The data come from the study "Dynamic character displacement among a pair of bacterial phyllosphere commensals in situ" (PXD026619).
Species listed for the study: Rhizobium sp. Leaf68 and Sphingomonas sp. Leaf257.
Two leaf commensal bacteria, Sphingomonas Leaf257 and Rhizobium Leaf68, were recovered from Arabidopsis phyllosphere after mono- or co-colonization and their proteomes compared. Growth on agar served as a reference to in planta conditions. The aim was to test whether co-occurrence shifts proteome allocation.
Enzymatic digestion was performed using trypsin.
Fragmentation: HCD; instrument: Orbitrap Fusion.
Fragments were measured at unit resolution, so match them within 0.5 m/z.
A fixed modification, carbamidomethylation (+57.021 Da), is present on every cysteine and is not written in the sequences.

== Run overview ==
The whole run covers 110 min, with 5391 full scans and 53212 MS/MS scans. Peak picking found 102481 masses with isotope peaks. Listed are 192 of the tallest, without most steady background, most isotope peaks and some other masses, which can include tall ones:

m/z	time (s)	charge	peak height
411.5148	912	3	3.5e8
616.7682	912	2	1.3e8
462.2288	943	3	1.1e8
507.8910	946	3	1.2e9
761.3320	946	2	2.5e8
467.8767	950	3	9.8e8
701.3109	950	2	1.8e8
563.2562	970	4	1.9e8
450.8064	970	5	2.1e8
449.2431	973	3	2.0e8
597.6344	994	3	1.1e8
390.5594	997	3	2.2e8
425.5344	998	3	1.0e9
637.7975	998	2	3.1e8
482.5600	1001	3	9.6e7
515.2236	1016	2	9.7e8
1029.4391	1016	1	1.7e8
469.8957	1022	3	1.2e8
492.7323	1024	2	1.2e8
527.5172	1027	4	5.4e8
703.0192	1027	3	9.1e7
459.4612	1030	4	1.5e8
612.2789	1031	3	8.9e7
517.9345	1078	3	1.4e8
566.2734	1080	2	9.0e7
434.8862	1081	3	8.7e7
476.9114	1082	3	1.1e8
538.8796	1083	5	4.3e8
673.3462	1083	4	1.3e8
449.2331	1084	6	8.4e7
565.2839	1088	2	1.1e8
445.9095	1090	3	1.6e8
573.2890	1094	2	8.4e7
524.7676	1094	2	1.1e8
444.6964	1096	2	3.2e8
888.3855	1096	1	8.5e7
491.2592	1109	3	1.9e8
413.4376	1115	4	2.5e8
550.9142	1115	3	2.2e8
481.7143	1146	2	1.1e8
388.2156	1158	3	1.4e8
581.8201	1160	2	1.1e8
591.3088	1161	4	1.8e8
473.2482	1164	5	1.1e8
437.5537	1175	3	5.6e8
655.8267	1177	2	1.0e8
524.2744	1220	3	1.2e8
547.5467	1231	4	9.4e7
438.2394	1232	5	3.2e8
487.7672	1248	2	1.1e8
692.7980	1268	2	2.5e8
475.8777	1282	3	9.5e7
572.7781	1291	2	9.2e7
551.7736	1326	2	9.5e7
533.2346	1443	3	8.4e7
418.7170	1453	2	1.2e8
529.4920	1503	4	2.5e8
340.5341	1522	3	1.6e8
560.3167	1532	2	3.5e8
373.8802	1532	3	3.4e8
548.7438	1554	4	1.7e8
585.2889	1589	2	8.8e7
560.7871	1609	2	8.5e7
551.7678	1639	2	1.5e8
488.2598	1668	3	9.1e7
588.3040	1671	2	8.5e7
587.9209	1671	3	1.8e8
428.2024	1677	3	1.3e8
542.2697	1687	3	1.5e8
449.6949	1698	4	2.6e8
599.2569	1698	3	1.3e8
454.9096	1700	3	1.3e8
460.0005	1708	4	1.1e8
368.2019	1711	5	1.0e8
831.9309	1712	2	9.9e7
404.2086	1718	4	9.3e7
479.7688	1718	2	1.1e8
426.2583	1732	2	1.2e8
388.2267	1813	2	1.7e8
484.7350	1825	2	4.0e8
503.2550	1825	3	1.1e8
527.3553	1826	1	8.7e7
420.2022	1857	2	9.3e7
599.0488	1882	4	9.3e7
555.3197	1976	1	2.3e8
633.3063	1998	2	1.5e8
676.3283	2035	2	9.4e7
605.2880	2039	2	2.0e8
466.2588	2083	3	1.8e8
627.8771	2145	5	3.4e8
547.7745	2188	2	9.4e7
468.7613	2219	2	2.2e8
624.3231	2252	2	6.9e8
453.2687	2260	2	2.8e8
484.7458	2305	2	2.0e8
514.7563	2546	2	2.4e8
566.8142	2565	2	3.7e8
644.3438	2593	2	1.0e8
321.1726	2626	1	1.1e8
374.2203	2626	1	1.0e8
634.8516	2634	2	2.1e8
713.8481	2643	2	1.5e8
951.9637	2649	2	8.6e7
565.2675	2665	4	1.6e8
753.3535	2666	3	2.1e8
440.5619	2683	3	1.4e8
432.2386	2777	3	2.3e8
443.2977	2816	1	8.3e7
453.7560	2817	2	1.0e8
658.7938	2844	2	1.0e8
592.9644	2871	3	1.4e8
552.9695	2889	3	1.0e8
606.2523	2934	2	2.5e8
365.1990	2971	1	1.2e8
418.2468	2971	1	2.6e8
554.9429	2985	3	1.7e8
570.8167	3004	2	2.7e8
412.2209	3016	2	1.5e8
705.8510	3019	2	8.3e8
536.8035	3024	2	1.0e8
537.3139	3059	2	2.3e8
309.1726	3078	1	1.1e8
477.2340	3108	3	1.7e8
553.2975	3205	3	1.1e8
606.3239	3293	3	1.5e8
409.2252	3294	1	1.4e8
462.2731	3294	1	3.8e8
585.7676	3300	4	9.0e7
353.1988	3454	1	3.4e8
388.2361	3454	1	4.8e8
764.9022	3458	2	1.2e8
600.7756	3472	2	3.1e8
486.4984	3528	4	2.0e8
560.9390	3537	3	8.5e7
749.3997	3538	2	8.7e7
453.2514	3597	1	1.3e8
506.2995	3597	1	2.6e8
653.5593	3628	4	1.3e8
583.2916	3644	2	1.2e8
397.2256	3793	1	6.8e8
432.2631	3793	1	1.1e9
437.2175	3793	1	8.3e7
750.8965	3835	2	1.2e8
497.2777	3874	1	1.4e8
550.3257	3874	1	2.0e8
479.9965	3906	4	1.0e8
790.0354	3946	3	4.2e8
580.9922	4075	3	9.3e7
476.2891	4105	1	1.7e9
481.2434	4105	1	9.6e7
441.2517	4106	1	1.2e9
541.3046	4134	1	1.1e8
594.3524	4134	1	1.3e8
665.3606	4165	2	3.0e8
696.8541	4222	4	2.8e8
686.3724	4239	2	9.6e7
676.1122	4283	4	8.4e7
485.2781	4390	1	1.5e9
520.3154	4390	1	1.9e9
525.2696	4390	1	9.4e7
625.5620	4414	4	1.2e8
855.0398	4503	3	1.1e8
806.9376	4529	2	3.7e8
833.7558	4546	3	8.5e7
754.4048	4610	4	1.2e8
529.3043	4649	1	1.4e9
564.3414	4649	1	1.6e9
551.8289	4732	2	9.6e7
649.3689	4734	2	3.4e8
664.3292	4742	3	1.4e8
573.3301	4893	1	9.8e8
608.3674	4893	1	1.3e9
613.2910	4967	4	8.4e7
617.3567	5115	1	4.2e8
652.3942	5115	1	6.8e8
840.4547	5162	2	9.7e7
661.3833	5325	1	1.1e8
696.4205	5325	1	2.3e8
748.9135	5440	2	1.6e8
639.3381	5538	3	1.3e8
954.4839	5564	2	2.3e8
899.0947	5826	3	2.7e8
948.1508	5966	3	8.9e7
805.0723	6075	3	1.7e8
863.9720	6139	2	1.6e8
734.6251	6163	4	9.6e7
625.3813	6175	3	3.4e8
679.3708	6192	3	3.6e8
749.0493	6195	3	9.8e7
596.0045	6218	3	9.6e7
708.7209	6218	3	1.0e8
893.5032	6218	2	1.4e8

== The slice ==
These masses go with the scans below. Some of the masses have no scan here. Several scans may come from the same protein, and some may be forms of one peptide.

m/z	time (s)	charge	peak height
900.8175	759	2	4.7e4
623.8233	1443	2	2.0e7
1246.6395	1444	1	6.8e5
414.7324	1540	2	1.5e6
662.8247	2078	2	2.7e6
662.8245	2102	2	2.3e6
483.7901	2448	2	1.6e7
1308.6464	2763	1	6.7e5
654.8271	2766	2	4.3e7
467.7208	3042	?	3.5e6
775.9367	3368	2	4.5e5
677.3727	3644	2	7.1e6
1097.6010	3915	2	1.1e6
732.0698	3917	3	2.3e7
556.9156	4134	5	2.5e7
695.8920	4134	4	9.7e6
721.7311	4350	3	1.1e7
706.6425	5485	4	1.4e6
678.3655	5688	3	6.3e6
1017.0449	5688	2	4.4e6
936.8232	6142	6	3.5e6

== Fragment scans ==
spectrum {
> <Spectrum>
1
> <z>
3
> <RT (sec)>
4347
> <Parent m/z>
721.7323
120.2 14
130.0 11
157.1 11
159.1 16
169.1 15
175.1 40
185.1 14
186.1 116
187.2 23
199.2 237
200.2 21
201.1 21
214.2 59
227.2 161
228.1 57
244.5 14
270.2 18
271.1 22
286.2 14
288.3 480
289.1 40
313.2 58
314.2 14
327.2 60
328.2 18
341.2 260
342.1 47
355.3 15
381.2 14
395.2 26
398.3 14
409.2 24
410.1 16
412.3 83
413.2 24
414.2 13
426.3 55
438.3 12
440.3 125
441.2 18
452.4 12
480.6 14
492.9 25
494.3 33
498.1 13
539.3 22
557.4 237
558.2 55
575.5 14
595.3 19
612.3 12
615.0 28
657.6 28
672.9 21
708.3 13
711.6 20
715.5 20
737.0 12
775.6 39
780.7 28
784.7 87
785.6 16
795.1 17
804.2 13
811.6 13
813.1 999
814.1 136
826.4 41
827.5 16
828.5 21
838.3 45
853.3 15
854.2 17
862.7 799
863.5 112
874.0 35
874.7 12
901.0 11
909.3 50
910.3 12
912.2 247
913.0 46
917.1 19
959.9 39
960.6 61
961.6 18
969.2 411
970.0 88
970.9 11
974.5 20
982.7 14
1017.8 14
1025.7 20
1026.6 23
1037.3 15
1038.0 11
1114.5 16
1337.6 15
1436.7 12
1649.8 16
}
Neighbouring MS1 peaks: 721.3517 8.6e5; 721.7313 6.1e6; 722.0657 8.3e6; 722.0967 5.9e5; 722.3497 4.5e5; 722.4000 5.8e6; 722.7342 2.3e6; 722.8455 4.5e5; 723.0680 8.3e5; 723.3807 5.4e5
Interpreted peaks: 175.1 [y1], 199.2 [a2], 227.2 [b2], 271.1 [y2-17], 288.3 [y2], 313.2 [a3], 341.2 [b3], 412.3 [a4], 440.3 [b4], 441.2 [b4 M+1], 492.9 [y9^2], 539.3 [b5], 557.4 [y10^2 or y5-18], 615.0 [y11^2], 775.6 [y14-18^2], 784.7 [y14^2], 813.1 [y15^2], 828.5 [y8], 862.7 [y16^2], 912.2 [y17^2], 969.2 [y18^2], 1025.7 [y19^2]
Hits:
- ILNVVGEPIDERGPVATDLR (99%)
Source protein: ATP synthase subunit beta (atpD, A0A147J474, Sphingomonas sanguinis)

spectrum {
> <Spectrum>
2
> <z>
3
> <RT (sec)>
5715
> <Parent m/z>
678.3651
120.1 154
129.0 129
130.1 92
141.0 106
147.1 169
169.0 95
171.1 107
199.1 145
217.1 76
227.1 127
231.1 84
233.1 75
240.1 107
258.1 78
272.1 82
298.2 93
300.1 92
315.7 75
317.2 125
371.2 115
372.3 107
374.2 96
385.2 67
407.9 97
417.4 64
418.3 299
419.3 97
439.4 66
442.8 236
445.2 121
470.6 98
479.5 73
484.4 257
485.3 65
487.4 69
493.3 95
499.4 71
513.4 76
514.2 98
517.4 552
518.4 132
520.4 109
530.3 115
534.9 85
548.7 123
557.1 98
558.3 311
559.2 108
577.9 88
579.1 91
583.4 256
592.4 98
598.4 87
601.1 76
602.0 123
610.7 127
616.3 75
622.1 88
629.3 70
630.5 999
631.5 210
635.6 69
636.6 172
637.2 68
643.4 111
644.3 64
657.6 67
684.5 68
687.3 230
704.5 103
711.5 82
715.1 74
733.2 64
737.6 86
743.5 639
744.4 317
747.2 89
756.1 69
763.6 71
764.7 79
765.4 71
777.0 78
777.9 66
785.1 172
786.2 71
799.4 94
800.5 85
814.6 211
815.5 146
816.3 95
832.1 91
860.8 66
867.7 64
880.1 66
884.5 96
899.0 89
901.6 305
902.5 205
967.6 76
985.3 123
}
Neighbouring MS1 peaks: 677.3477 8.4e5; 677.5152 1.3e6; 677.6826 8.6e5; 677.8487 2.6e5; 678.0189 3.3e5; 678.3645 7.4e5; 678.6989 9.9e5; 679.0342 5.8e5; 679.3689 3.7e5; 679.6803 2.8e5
Interpreted peaks: 120.1 [immonium F], 147.1 [y1], 169.0 [b2], 298.2 [b3], 315.7 [y6^2], 317.2 [y3], 418.3 [y4], 419.3 [y4 M+1], 445.2 [b4], 499.4 [y5-18], 517.4 [y5], 518.4 [y5 M+1], 530.3 [a5], 558.3 [b5], 559.2 [b5 M+1], 630.5 [y6], 631.5 [y6 M+1], 687.3 [b6], 743.5 [y7], 744.4 [y7 M+1], 814.6 [y8], 901.6 [y9]
Hits:
- APEFIEQSTESAILVTGIK (99%)
Source protein: ATP synthase subunit beta (atpD, A0A147J474, Sphingomonas sanguinis)

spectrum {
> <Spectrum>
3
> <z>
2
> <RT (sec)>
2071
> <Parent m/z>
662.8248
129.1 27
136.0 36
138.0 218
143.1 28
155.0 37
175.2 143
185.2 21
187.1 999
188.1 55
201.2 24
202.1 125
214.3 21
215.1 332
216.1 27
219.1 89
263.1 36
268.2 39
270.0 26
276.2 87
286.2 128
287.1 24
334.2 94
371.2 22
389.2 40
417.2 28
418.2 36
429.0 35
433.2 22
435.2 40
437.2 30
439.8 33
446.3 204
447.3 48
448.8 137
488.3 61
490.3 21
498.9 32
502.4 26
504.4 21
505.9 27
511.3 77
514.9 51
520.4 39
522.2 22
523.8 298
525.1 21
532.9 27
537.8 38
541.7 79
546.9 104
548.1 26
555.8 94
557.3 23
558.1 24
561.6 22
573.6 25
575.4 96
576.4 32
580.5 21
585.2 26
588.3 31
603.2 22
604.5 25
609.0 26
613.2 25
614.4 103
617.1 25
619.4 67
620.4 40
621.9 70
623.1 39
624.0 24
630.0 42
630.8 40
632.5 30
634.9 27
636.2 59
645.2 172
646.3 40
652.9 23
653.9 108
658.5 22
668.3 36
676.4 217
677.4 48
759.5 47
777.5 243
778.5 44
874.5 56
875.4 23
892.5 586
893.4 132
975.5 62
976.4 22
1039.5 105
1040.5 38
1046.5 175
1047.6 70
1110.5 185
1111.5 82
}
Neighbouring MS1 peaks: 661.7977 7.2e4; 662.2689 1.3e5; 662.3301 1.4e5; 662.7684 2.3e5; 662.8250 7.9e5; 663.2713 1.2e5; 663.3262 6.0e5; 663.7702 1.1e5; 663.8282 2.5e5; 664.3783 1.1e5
Interpreted peaks: 175.2 [y1], 187.1 [a2], 215.1 [b2], 268.2 [b3-18], 276.2 [y2], 286.2 [b3], 389.2 [y3], 433.2 [b4], 446.3 [y4], 447.3 [y4 M+1], 546.9 [y10-18^2], 555.8 [y10^2], 557.3 [y5-18], 575.4 [y5], 576.4 [y5 M+1], 653.9 [p-18^2], 676.4 [y6], 677.4 [y6 M+1], 759.5 [y7-18], 777.5 [y7], 778.5 [y7 M+1], 874.5 [y8-18], 892.5 [y8], 893.4 [y8 M+1], 1039.5 [y9], 1040.5 [y9 M+1], 1110.5 [y10], 1111.5 [y10 M+1]
Hits:
- TIAM[Oxidation]DTTEGLTR (99%)
Source protein: ATP synthase subunit beta (atpD, A0A147J474, Sphingomonas sanguinis)

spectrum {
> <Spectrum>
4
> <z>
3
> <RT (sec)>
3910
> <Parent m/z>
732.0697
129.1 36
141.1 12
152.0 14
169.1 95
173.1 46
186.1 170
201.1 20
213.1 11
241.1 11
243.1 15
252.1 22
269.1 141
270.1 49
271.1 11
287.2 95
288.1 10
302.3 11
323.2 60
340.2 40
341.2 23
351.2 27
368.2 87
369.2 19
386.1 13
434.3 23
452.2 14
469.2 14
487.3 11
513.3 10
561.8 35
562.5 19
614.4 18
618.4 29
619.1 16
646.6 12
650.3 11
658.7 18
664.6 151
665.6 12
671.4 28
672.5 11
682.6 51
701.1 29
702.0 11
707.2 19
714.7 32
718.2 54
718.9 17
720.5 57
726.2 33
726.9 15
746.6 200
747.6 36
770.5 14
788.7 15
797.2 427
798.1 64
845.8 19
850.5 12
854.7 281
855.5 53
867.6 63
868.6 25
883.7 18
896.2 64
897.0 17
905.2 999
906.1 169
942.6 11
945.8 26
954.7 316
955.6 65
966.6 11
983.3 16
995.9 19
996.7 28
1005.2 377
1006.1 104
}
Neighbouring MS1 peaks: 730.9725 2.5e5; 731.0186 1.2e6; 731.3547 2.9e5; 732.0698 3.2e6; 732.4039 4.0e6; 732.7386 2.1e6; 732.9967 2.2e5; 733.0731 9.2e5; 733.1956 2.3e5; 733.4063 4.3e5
Interpreted peaks: 169.1 [b2-17], 173.1 [y3^2], 186.1 [b2], 269.1 [b3-18], 287.2 [b3], 368.2 [b4-18], 369.2 [b4-18 M+1], 434.3 [y9^2], 561.8 [y11^2], 618.4 [y12^2], 664.6 [b13^2], 671.4 [y7], 672.5 [y7 M+1], 682.6 [y13^2], 718.2 [y14^2], 726.2 [p-18^3], 746.6 [y15^2], 797.2 [y16^2], 854.7 [y17^2], 867.6 [y9], 868.6 [y9 M+1], 905.2 [y18^2], 954.7 [y19^2], 1005.2 [y20^2]
Hits:
- GQTVTDTGAQIRVPVGPATLGR (99%)
Source protein: ATP synthase subunit beta (atpD, A0A147J474, Sphingomonas sanguinis)

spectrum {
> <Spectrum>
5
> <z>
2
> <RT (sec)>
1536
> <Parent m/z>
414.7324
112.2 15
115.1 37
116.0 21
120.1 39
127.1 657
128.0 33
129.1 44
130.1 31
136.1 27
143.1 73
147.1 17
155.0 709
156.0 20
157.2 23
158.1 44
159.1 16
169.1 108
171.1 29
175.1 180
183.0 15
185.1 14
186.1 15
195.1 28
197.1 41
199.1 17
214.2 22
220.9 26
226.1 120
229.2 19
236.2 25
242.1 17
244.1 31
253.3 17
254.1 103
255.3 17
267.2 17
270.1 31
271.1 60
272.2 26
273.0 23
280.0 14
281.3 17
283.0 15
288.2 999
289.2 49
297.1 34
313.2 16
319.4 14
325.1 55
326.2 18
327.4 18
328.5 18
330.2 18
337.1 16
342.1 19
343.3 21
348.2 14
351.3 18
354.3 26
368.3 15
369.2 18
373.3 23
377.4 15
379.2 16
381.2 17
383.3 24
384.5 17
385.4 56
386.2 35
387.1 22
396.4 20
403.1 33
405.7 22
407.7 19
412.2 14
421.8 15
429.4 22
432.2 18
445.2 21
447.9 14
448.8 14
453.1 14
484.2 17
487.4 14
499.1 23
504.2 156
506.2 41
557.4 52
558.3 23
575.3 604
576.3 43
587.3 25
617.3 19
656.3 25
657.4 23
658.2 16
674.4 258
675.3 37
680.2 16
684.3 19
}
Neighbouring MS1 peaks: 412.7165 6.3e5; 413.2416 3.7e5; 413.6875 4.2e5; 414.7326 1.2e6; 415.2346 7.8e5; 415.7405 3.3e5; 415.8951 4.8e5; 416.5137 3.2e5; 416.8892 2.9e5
Interpreted peaks: 127.1 [a2], 155.0 [b2], 158.1 [y1-17], 175.1 [y1], 226.1 [a3], 236.2 [b3-18], 254.1 [b3], 271.1 [y2-17], 288.2 [y2], 325.1 [b4], 403.1 [y3], 504.2 [y4], 557.4 [y5-18], 575.3 [y5], 576.3 [y5 M+1], 656.3 [y6-18], 674.4 [y6], 675.3 [y6 M+1]
Hits:
- GPVATDLR (99%)
Source protein: ATP synthase subunit beta (atpD, A0A147J474, Sphingomonas sanguinis)

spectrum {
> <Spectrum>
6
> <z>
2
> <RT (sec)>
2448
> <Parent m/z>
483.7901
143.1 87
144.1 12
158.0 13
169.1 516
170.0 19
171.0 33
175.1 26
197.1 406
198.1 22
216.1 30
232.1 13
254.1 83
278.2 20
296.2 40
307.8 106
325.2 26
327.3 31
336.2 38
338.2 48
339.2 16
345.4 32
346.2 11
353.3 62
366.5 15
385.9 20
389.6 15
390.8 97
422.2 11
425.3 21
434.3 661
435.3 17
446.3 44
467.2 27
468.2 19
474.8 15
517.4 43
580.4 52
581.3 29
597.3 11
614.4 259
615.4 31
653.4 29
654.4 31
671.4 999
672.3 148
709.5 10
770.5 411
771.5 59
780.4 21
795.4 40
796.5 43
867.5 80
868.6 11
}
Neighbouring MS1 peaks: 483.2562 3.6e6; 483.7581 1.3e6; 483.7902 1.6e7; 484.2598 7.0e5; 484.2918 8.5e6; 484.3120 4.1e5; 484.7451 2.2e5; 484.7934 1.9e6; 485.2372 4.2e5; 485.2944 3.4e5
Relative to scan 4, this peptide measures about 1227.62 Da lighter. The peaks in common include scan 4's y7, y9 and y9^2.
Interpreted peaks: 169.1 [a2], 175.1 [y1], 197.1 [b2], 296.2 [b3], 307.8 [y6^2], 325.2 [a4], 345.4 [y3], 353.3 [b4], 434.3 [y9^2], 446.3 [y4], 517.4 [y5], 614.4 [y6], 615.4 [y6 M+1], 653.4 [y7-18], 654.4 [y7-17], 671.4 [y7], 672.3 [y7 M+1], 770.5 [y8], 771.5 [y8 M+1], 867.5 [y9], 868.6 [y9 M+1]
Hits:
- VPVGPATLGR (99%)
Source protein: ATP synthase subunit beta (atpD, A0A147J474, Sphingomonas sanguinis)

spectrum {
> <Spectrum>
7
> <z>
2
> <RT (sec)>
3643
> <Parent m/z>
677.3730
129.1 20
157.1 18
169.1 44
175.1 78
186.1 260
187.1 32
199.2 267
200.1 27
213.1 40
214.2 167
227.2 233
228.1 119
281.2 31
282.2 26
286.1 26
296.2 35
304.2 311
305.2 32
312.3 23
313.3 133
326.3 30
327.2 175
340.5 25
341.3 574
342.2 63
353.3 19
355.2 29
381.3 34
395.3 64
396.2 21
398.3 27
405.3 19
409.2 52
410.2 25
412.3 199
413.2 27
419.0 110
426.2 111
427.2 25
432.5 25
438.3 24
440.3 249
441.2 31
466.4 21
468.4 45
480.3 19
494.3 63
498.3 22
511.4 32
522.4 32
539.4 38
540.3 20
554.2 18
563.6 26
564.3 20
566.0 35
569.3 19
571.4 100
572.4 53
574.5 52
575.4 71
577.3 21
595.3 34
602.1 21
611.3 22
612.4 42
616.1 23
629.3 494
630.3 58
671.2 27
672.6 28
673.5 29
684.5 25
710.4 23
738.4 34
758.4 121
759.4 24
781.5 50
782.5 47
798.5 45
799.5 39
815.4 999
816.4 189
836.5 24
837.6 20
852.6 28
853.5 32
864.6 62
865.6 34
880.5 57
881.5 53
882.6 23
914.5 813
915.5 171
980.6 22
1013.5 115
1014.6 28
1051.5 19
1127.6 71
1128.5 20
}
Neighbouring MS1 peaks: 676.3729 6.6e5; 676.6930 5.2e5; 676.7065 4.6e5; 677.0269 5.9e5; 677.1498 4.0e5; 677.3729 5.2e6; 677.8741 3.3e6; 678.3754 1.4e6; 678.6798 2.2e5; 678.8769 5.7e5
Compared with scan 1, the neutral mass is about 809.44 Da lighter. The peaks in common include that scan's b2, b3, b4, b5 and y1.
Interpreted peaks: 157.1 [y1-18], 175.1 [y1], 199.2 [a2], 227.2 [b2], 286.1 [y2-18], 304.2 [y2], 313.3 [a3], 341.3 [b3], 412.3 [a4], 419.0 [y3], 440.3 [b4], 441.2 [b4 M+1], 511.4 [a5], 522.4 [b5-17], 539.4 [b5], 611.3 [y5-18], 629.3 [y5], 630.3 [y5 M+1], 758.4 [y6], 759.4 [y6 M+1], 815.4 [y7], 816.4 [y7 M+1], 914.5 [y8], 915.5 [y8 M+1], 1013.5 [y9], 1014.6 [y9 M+1], 1127.6 [y10], 1128.5 [y10 M+1]
Hits:
- ILNVVGEPIDER (99%)
Source protein: ATP synthase subunit beta (atpD, A0A147J474, Sphingomonas sanguinis)

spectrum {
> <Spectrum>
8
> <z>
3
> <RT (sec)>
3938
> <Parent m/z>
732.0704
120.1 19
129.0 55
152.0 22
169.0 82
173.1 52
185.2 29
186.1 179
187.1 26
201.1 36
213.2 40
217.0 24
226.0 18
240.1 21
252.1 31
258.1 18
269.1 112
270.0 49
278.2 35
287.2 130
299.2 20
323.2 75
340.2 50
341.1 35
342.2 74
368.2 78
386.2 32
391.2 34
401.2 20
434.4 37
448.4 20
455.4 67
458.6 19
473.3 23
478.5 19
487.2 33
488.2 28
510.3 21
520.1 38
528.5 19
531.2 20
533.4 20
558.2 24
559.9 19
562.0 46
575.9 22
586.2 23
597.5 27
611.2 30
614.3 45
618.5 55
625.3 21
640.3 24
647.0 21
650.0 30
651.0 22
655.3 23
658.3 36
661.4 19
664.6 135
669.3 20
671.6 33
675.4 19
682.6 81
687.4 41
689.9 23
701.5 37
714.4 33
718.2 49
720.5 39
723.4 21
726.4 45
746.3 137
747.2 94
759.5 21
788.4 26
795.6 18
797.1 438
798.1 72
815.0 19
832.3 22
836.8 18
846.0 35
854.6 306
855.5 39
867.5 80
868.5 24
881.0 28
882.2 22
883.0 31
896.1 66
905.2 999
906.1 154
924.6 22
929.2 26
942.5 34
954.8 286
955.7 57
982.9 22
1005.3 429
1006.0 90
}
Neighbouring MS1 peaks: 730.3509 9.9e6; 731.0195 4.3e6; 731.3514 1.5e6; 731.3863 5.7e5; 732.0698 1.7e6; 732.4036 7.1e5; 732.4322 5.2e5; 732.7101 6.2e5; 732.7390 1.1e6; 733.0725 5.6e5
Same precursor as scan 4 and at about the same time. Recurring here: that scan's y9, y13^2, y15^2, y16^2, y17^2, y18^2, y19^2 and y20^2.
Interpreted peaks: 169.0 [b2-17], 186.1 [b2], 269.1 [b3-18], 287.2 [b3], 386.2 [b4], 487.2 [b5], 614.3 [y6], 664.6 [b13^2], 682.6 [y13^2], 746.3 [y15^2], 797.1 [y16^2], 854.6 [y17^2], 867.5 [y9], 868.5 [y9 M+1], 905.2 [y18^2], 954.8 [y19^2], 1005.3 [y20^2]
Hits:
- GQTVTDTGAQIRVPVGPATLGR (99%)
Source protein: ATP synthase subunit beta (atpD, A0A147J474, Sphingomonas sanguinis)

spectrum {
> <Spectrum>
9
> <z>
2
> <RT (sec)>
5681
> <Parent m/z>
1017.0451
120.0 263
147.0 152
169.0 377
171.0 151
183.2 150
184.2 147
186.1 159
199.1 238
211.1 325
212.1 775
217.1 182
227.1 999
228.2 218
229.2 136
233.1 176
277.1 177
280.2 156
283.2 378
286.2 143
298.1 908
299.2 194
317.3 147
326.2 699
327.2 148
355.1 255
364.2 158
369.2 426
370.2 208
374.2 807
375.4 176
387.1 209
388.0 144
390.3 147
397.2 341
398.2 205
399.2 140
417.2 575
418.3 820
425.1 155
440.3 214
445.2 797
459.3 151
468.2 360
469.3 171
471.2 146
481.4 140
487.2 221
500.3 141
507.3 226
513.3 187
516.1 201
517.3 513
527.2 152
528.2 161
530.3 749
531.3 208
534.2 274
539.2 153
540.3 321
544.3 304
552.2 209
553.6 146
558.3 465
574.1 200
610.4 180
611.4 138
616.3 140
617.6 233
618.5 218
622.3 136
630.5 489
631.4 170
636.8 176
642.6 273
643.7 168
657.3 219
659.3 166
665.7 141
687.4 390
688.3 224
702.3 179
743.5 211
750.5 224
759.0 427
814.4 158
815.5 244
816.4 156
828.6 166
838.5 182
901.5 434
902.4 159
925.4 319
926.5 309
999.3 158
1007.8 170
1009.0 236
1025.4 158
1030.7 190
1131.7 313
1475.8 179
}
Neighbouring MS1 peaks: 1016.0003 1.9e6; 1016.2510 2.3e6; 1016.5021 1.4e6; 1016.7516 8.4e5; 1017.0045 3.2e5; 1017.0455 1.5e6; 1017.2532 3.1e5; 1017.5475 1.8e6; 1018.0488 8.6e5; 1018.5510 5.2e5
The same neutral mass as scan 2, at another charge. The peaks in common include scan 2's y1, y3, y4, y5, y6, y7, y8 and y9.
Interpreted peaks: 120.0 [immonium F], 147.0 [y1], 169.0 [b2], 298.1 [b3], 317.3 [y3], 417.2 [a4], 418.3 [y4], 445.2 [b4], 500.3 [y5-17], 517.3 [y5], 530.3 [a5], 540.3 [b5-18], 558.3 [b5], 630.5 [y6], 631.4 [y6 M+1], 659.3 [a6], 687.4 [b6], 688.3 [b6 M+1], 743.5 [y7], 814.4 [y8], 815.5 [b7], 816.4 [b7 M+1], 901.5 [y9], 902.4 [b8], 1030.7 [y10], 1131.7 [y11], 1475.8 [y14]
Hits:
- APEFIEQSTESAILVTGIK (99%)
Source protein: ATP synthase subunit beta (atpD, A0A147J474, Sphingomonas sanguinis)

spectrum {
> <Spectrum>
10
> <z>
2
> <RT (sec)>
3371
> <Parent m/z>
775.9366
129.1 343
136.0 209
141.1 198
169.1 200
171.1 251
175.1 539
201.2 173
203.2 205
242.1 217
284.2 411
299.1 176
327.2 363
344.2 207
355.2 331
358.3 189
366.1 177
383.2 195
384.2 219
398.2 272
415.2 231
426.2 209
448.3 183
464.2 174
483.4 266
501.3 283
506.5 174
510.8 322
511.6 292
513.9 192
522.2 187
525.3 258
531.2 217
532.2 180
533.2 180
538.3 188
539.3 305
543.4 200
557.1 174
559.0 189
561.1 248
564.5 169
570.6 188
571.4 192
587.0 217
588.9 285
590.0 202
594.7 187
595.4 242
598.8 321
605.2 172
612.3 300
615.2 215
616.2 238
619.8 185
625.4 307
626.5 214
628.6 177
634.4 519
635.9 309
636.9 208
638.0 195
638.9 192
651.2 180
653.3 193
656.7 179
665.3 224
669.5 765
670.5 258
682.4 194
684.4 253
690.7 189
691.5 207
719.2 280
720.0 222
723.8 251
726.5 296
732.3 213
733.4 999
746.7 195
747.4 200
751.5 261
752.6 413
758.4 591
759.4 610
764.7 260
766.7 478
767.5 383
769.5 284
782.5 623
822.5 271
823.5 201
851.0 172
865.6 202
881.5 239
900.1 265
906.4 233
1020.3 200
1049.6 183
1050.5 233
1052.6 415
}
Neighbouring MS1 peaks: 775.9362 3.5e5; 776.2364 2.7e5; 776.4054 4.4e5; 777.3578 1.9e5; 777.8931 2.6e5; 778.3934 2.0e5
Interpreted peaks: no assignments
Hits: unassigned

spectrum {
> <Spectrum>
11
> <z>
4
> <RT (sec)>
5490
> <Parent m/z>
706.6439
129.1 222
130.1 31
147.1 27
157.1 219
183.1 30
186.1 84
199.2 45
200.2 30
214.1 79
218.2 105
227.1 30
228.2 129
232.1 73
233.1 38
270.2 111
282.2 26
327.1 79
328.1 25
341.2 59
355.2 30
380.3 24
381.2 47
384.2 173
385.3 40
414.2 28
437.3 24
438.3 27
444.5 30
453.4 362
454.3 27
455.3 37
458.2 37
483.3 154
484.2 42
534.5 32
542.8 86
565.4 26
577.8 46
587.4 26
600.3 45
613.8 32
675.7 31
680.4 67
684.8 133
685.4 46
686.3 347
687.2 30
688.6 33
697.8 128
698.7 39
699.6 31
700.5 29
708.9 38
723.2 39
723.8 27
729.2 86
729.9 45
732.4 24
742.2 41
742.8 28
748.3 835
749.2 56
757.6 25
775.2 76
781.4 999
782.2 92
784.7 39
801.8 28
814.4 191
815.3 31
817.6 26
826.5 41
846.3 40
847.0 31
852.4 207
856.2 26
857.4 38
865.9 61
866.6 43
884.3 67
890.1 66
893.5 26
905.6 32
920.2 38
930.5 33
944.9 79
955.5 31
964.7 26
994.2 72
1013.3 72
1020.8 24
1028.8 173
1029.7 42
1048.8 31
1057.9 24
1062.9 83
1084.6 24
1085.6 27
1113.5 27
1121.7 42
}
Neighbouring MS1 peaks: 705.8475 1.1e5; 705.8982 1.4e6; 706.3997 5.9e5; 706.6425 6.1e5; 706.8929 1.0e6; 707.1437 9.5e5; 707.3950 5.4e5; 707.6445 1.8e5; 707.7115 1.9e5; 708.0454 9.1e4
Interpreted peaks: 129.1 [a1 or y1-18], 147.1 [y1], 157.1 [b1], 218.2 [y2], 270.2 [b2], 355.2 [y3], 384.2 [b3], 385.3 [b3 M+1], 453.4 [y8^2], 483.3 [b4], 484.2 [b4 M+1], 686.3 [y19^3], 729.2 [y20^3], 748.3 [y21^3], 781.4 [y22^3], 814.4 [y23^3], 852.4 [y24^3 or b16^2], 905.6 [y8], 1028.8 [y19^2]
Hits:
- [Carbamyl]-ILNVVGEPIDERGPVATDLRAPIHAK (90%)
Source protein: ATP synthase subunit beta (atpD, A0A147J474, Sphingomonas sanguinis)

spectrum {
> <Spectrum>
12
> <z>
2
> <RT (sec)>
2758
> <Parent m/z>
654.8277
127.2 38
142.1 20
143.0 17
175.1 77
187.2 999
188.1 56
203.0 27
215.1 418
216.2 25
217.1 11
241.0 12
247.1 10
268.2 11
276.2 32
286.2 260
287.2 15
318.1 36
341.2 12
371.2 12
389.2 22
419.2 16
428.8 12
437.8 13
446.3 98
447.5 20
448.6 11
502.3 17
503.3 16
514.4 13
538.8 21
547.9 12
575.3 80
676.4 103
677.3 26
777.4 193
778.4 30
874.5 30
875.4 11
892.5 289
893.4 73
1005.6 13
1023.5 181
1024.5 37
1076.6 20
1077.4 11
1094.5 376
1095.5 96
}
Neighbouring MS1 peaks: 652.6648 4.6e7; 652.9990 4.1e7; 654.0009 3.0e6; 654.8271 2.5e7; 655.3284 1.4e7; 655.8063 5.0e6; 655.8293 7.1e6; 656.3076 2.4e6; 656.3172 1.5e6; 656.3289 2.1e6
Against scan 3, the neutral mass is about 15.99 Da lighter. The peaks in common include that scan's b3, y1, y2, y4, y5, y6, y7 and y8. Moved by the same mass: that scan's y9 to 1023.5, y10 to 1094.5.
Interpreted peaks: 175.1 [y1], 187.2 [a2], 215.1 [b2], 268.2 [b3-18], 276.2 [y2], 286.2 [b3], 446.3 [y4], 447.5 [y4 M+1], 538.8 [y10-18^2], 575.3 [y5], 676.4 [y6], 677.3 [y6 M+1], 777.4 [y7], 778.4 [y7 M+1], 874.5 [y8-18], 892.5 [y8], 893.4 [y8 M+1], 1023.5 [y9], 1024.5 [y9 M+1], 1094.5 [y10], 1095.5 [y10 M+1]
Hits:
- TIAMDTTEGLTR (99%)
Source protein: ATP synthase subunit beta (atpD, A0A147J474, Sphingomonas sanguinis)

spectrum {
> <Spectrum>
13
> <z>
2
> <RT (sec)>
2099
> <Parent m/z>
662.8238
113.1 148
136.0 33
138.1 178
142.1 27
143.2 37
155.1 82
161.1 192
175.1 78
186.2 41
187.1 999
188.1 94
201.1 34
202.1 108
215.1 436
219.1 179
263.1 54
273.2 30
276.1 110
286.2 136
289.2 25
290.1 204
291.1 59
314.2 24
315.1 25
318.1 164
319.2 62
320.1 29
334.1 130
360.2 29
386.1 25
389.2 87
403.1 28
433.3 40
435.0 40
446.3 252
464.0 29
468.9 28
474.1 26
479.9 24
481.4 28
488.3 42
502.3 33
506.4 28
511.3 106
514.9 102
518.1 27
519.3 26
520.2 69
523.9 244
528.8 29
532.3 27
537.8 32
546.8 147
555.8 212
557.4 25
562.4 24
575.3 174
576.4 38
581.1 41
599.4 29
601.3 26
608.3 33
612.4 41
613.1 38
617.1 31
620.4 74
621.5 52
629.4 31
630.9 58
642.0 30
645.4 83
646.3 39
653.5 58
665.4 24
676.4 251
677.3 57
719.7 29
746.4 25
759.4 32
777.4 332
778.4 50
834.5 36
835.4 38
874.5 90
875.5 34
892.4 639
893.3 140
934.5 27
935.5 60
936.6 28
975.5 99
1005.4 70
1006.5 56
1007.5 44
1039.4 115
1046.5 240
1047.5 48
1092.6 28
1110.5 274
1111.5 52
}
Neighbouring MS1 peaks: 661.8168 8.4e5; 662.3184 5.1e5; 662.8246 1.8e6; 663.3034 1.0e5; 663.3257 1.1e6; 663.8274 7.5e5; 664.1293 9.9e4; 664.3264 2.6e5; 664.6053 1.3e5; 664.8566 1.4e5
The same precursor as scan 3 and at about the same time. Recurring here: that scan's y4, y5, y6, y7, y8, y9, y10 and y10^2.
Interpreted peaks: 175.1 [y1], 187.1 [a2], 215.1 [b2], 276.1 [y2], 286.2 [b3], 389.2 [y3 or y7^2], 433.3 [b4], 446.3 [y4], 511.3 [y9-18^2], 546.8 [y10-18^2], 555.8 [y10^2], 557.4 [y5-18], 575.3 [y5], 576.4 [y5 M+1], 676.4 [y6], 677.3 [y6 M+1], 759.4 [y7-18], 777.4 [y7], 778.4 [y7 M+1], 892.4 [y8], 893.3 [y8 M+1], 1039.4 [y9], 1110.5 [y10], 1111.5 [y10 M+1]
Hits:
- TIAM[Oxidation]DTTEGLTR (99%)
Source protein: ATP synthase subunit beta (atpD, A0A147J474, Sphingomonas sanguinis)

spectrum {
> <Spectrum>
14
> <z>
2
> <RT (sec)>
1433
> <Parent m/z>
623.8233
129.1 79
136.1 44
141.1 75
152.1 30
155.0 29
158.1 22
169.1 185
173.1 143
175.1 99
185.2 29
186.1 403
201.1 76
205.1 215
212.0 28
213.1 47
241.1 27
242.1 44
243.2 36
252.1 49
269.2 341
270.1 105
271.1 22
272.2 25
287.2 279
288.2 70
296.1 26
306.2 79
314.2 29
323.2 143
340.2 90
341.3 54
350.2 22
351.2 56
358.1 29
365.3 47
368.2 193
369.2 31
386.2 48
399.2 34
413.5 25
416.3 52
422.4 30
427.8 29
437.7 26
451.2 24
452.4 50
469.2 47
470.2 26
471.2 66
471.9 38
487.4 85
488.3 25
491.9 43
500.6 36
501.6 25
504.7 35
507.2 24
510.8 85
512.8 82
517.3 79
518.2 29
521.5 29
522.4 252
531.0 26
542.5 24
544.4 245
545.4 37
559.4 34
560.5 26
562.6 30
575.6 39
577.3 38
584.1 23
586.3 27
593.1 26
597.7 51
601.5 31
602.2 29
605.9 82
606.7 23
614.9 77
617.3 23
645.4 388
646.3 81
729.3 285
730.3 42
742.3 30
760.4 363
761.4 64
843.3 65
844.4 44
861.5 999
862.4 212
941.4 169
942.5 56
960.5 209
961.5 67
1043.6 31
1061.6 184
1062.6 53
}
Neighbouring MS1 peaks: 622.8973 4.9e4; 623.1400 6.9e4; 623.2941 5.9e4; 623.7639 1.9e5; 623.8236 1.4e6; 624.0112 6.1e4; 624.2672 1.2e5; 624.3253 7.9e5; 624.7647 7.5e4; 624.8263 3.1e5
Compared with scan 4, the neutral mass is about 947.56 Da lighter. Recurring here: scan 4's b2 and b3. Moved by the same mass, divided by the ion's charge: that scan's y16^2 to 323.2 (y6^2 here).
Interpreted peaks: 169.1 [b2-17], 175.1 [y1], 186.1 [b2], 269.2 [b3-18], 287.2 [b3], 288.2 [y2], 323.2 [y6^2], 368.2 [b4-18], 386.2 [b4], 416.3 [y3], 487.4 [y4 or b5], 522.4 [y10-18^2], 544.4 [y5], 545.4 [y5 M+1], 645.4 [y6], 646.3 [y6 M+1], 760.4 [y7], 761.4 [y7 M+1], 861.5 [y8], 862.4 [y8 M+1], 941.4 [b10-18], 960.5 [y9], 961.5 [y9 M+1], 1043.6 [y10-18], 1061.6 [y10], 1062.6 [y10 M+1]
Hits:
- GQTVTDTGAQIR (99%)
Source protein: ATP synthase subunit beta (atpD, A0A147J474, Sphingomonas sanguinis)

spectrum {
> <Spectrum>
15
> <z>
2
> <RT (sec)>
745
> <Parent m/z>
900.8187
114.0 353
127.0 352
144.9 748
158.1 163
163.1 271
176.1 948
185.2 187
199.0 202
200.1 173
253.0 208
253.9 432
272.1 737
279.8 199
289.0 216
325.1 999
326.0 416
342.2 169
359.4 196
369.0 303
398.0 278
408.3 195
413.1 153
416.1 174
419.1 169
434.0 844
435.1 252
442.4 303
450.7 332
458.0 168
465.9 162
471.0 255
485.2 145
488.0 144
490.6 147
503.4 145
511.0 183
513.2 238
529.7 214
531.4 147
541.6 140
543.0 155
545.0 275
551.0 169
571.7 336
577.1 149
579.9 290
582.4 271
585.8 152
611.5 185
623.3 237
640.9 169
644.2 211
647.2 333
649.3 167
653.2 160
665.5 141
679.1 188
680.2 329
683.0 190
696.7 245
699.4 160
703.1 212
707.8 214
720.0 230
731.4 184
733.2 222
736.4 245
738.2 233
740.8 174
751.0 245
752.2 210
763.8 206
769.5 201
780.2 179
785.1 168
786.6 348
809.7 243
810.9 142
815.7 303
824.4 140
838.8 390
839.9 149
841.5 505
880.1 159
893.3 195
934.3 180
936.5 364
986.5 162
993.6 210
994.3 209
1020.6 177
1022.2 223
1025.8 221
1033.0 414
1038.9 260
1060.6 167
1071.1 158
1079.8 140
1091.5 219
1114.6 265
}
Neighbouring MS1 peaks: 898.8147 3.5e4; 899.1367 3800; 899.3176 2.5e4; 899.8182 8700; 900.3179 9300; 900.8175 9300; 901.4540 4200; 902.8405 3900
Interpreted peaks: no assignments
Hits: unassigned

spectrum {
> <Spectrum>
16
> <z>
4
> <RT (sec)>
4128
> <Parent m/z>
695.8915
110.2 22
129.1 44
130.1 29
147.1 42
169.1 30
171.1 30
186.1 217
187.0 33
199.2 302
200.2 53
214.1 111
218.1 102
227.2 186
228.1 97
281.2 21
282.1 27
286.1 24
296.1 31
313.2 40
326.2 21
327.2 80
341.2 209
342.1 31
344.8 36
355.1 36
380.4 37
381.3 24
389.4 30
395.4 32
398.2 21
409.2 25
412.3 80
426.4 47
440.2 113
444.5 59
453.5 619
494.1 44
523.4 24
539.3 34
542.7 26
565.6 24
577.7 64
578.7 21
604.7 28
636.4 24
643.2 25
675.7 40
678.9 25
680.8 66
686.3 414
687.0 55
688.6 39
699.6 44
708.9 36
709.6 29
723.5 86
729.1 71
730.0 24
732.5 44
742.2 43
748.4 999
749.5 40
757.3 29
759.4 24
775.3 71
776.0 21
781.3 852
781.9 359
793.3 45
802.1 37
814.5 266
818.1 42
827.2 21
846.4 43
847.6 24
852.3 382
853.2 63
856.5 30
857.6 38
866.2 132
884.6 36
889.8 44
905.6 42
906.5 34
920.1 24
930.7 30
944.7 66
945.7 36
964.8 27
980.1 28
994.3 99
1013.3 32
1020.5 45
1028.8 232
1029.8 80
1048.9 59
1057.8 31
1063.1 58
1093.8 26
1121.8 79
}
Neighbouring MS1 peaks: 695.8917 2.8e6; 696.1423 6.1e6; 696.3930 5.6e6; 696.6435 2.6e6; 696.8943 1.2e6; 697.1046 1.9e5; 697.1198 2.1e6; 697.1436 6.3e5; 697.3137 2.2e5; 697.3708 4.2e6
Relative to scan 11, the neutral mass is about 43.01 Da lighter. The peaks in common include that scan's y3, y8, y8^2, y19^2, y19^3, y21^3, y22^3 and y23^3. Shifted by that mass: scan 11's b2 to 227.2, b3 to 341.2, b4 to 440.2.
Interpreted peaks: 129.1 [y1-18], 147.1 [y1], 199.2 [a2], 218.1 [y2], 227.2 [b2], 313.2 [a3], 341.2 [b3], 355.1 [y3], 412.3 [a4], 440.2 [b4], 453.5 [y8^2], 539.3 [b5], 636.4 [y6], 686.3 [y19^3], 723.5 [y14^2], 748.4 [y21^3], 781.3 [y22^3], 814.5 [y23^3], 852.3 [y24^3], 866.2 [y16^2], 905.6 [y8], 980.1 [y18^2], 1020.5 [y9], 1028.8 [y19^2]
Hits:
- ILNVVGEPIDERGPVATDLRAPIHAK (99%)
Source protein: ATP synthase subunit beta (atpD, A0A147J474, Sphingomonas sanguinis)

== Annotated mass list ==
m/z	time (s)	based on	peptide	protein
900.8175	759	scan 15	unlabelled	-
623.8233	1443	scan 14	GQTVTDTGAQIR	atpD
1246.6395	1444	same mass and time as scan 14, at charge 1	GQTVTDTGAQIR	atpD
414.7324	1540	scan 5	GPVATDLR	atpD
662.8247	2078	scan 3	TIAM[Oxidation]DTTEGLTR	atpD
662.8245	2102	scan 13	TIAM[Oxidation]DTTEGLTR	atpD
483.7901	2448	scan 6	VPVGPATLGR	atpD
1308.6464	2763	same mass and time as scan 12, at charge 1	TIAMDTTEGLTR	atpD
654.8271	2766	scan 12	TIAMDTTEGLTR	atpD
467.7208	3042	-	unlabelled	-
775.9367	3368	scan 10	unlabelled	-
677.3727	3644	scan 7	ILNVVGEPIDER	atpD
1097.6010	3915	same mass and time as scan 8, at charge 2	GQTVTDTGAQIRVPVGPATLGR	atpD
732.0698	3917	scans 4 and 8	GQTVTDTGAQIRVPVGPATLGR	atpD
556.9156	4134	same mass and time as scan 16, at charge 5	ILNVVGEPIDERGPVATDLRAPIHAK	atpD
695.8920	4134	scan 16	ILNVVGEPIDERGPVATDLRAPIHAK	atpD
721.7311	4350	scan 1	ILNVVGEPIDERGPVATDLR	atpD
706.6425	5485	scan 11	[Carbamyl]-ILNVVGEPIDERGPVATDLRAPIHAK	atpD
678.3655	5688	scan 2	APEFIEQSTESAILVTGIK	atpD
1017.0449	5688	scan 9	APEFIEQSTESAILVTGIK	atpD
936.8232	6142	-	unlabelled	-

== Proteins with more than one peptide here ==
- Scans 1, 2, 3, 4, 5, 6, 7, 8, 9, 11, 12, 13, 14 and 16: 9 peptides of ATP synthase subunit beta (atpD, A0A147J474, Sphingomonas sanguinis). These scans cover residues 67-145 of its 490 residues.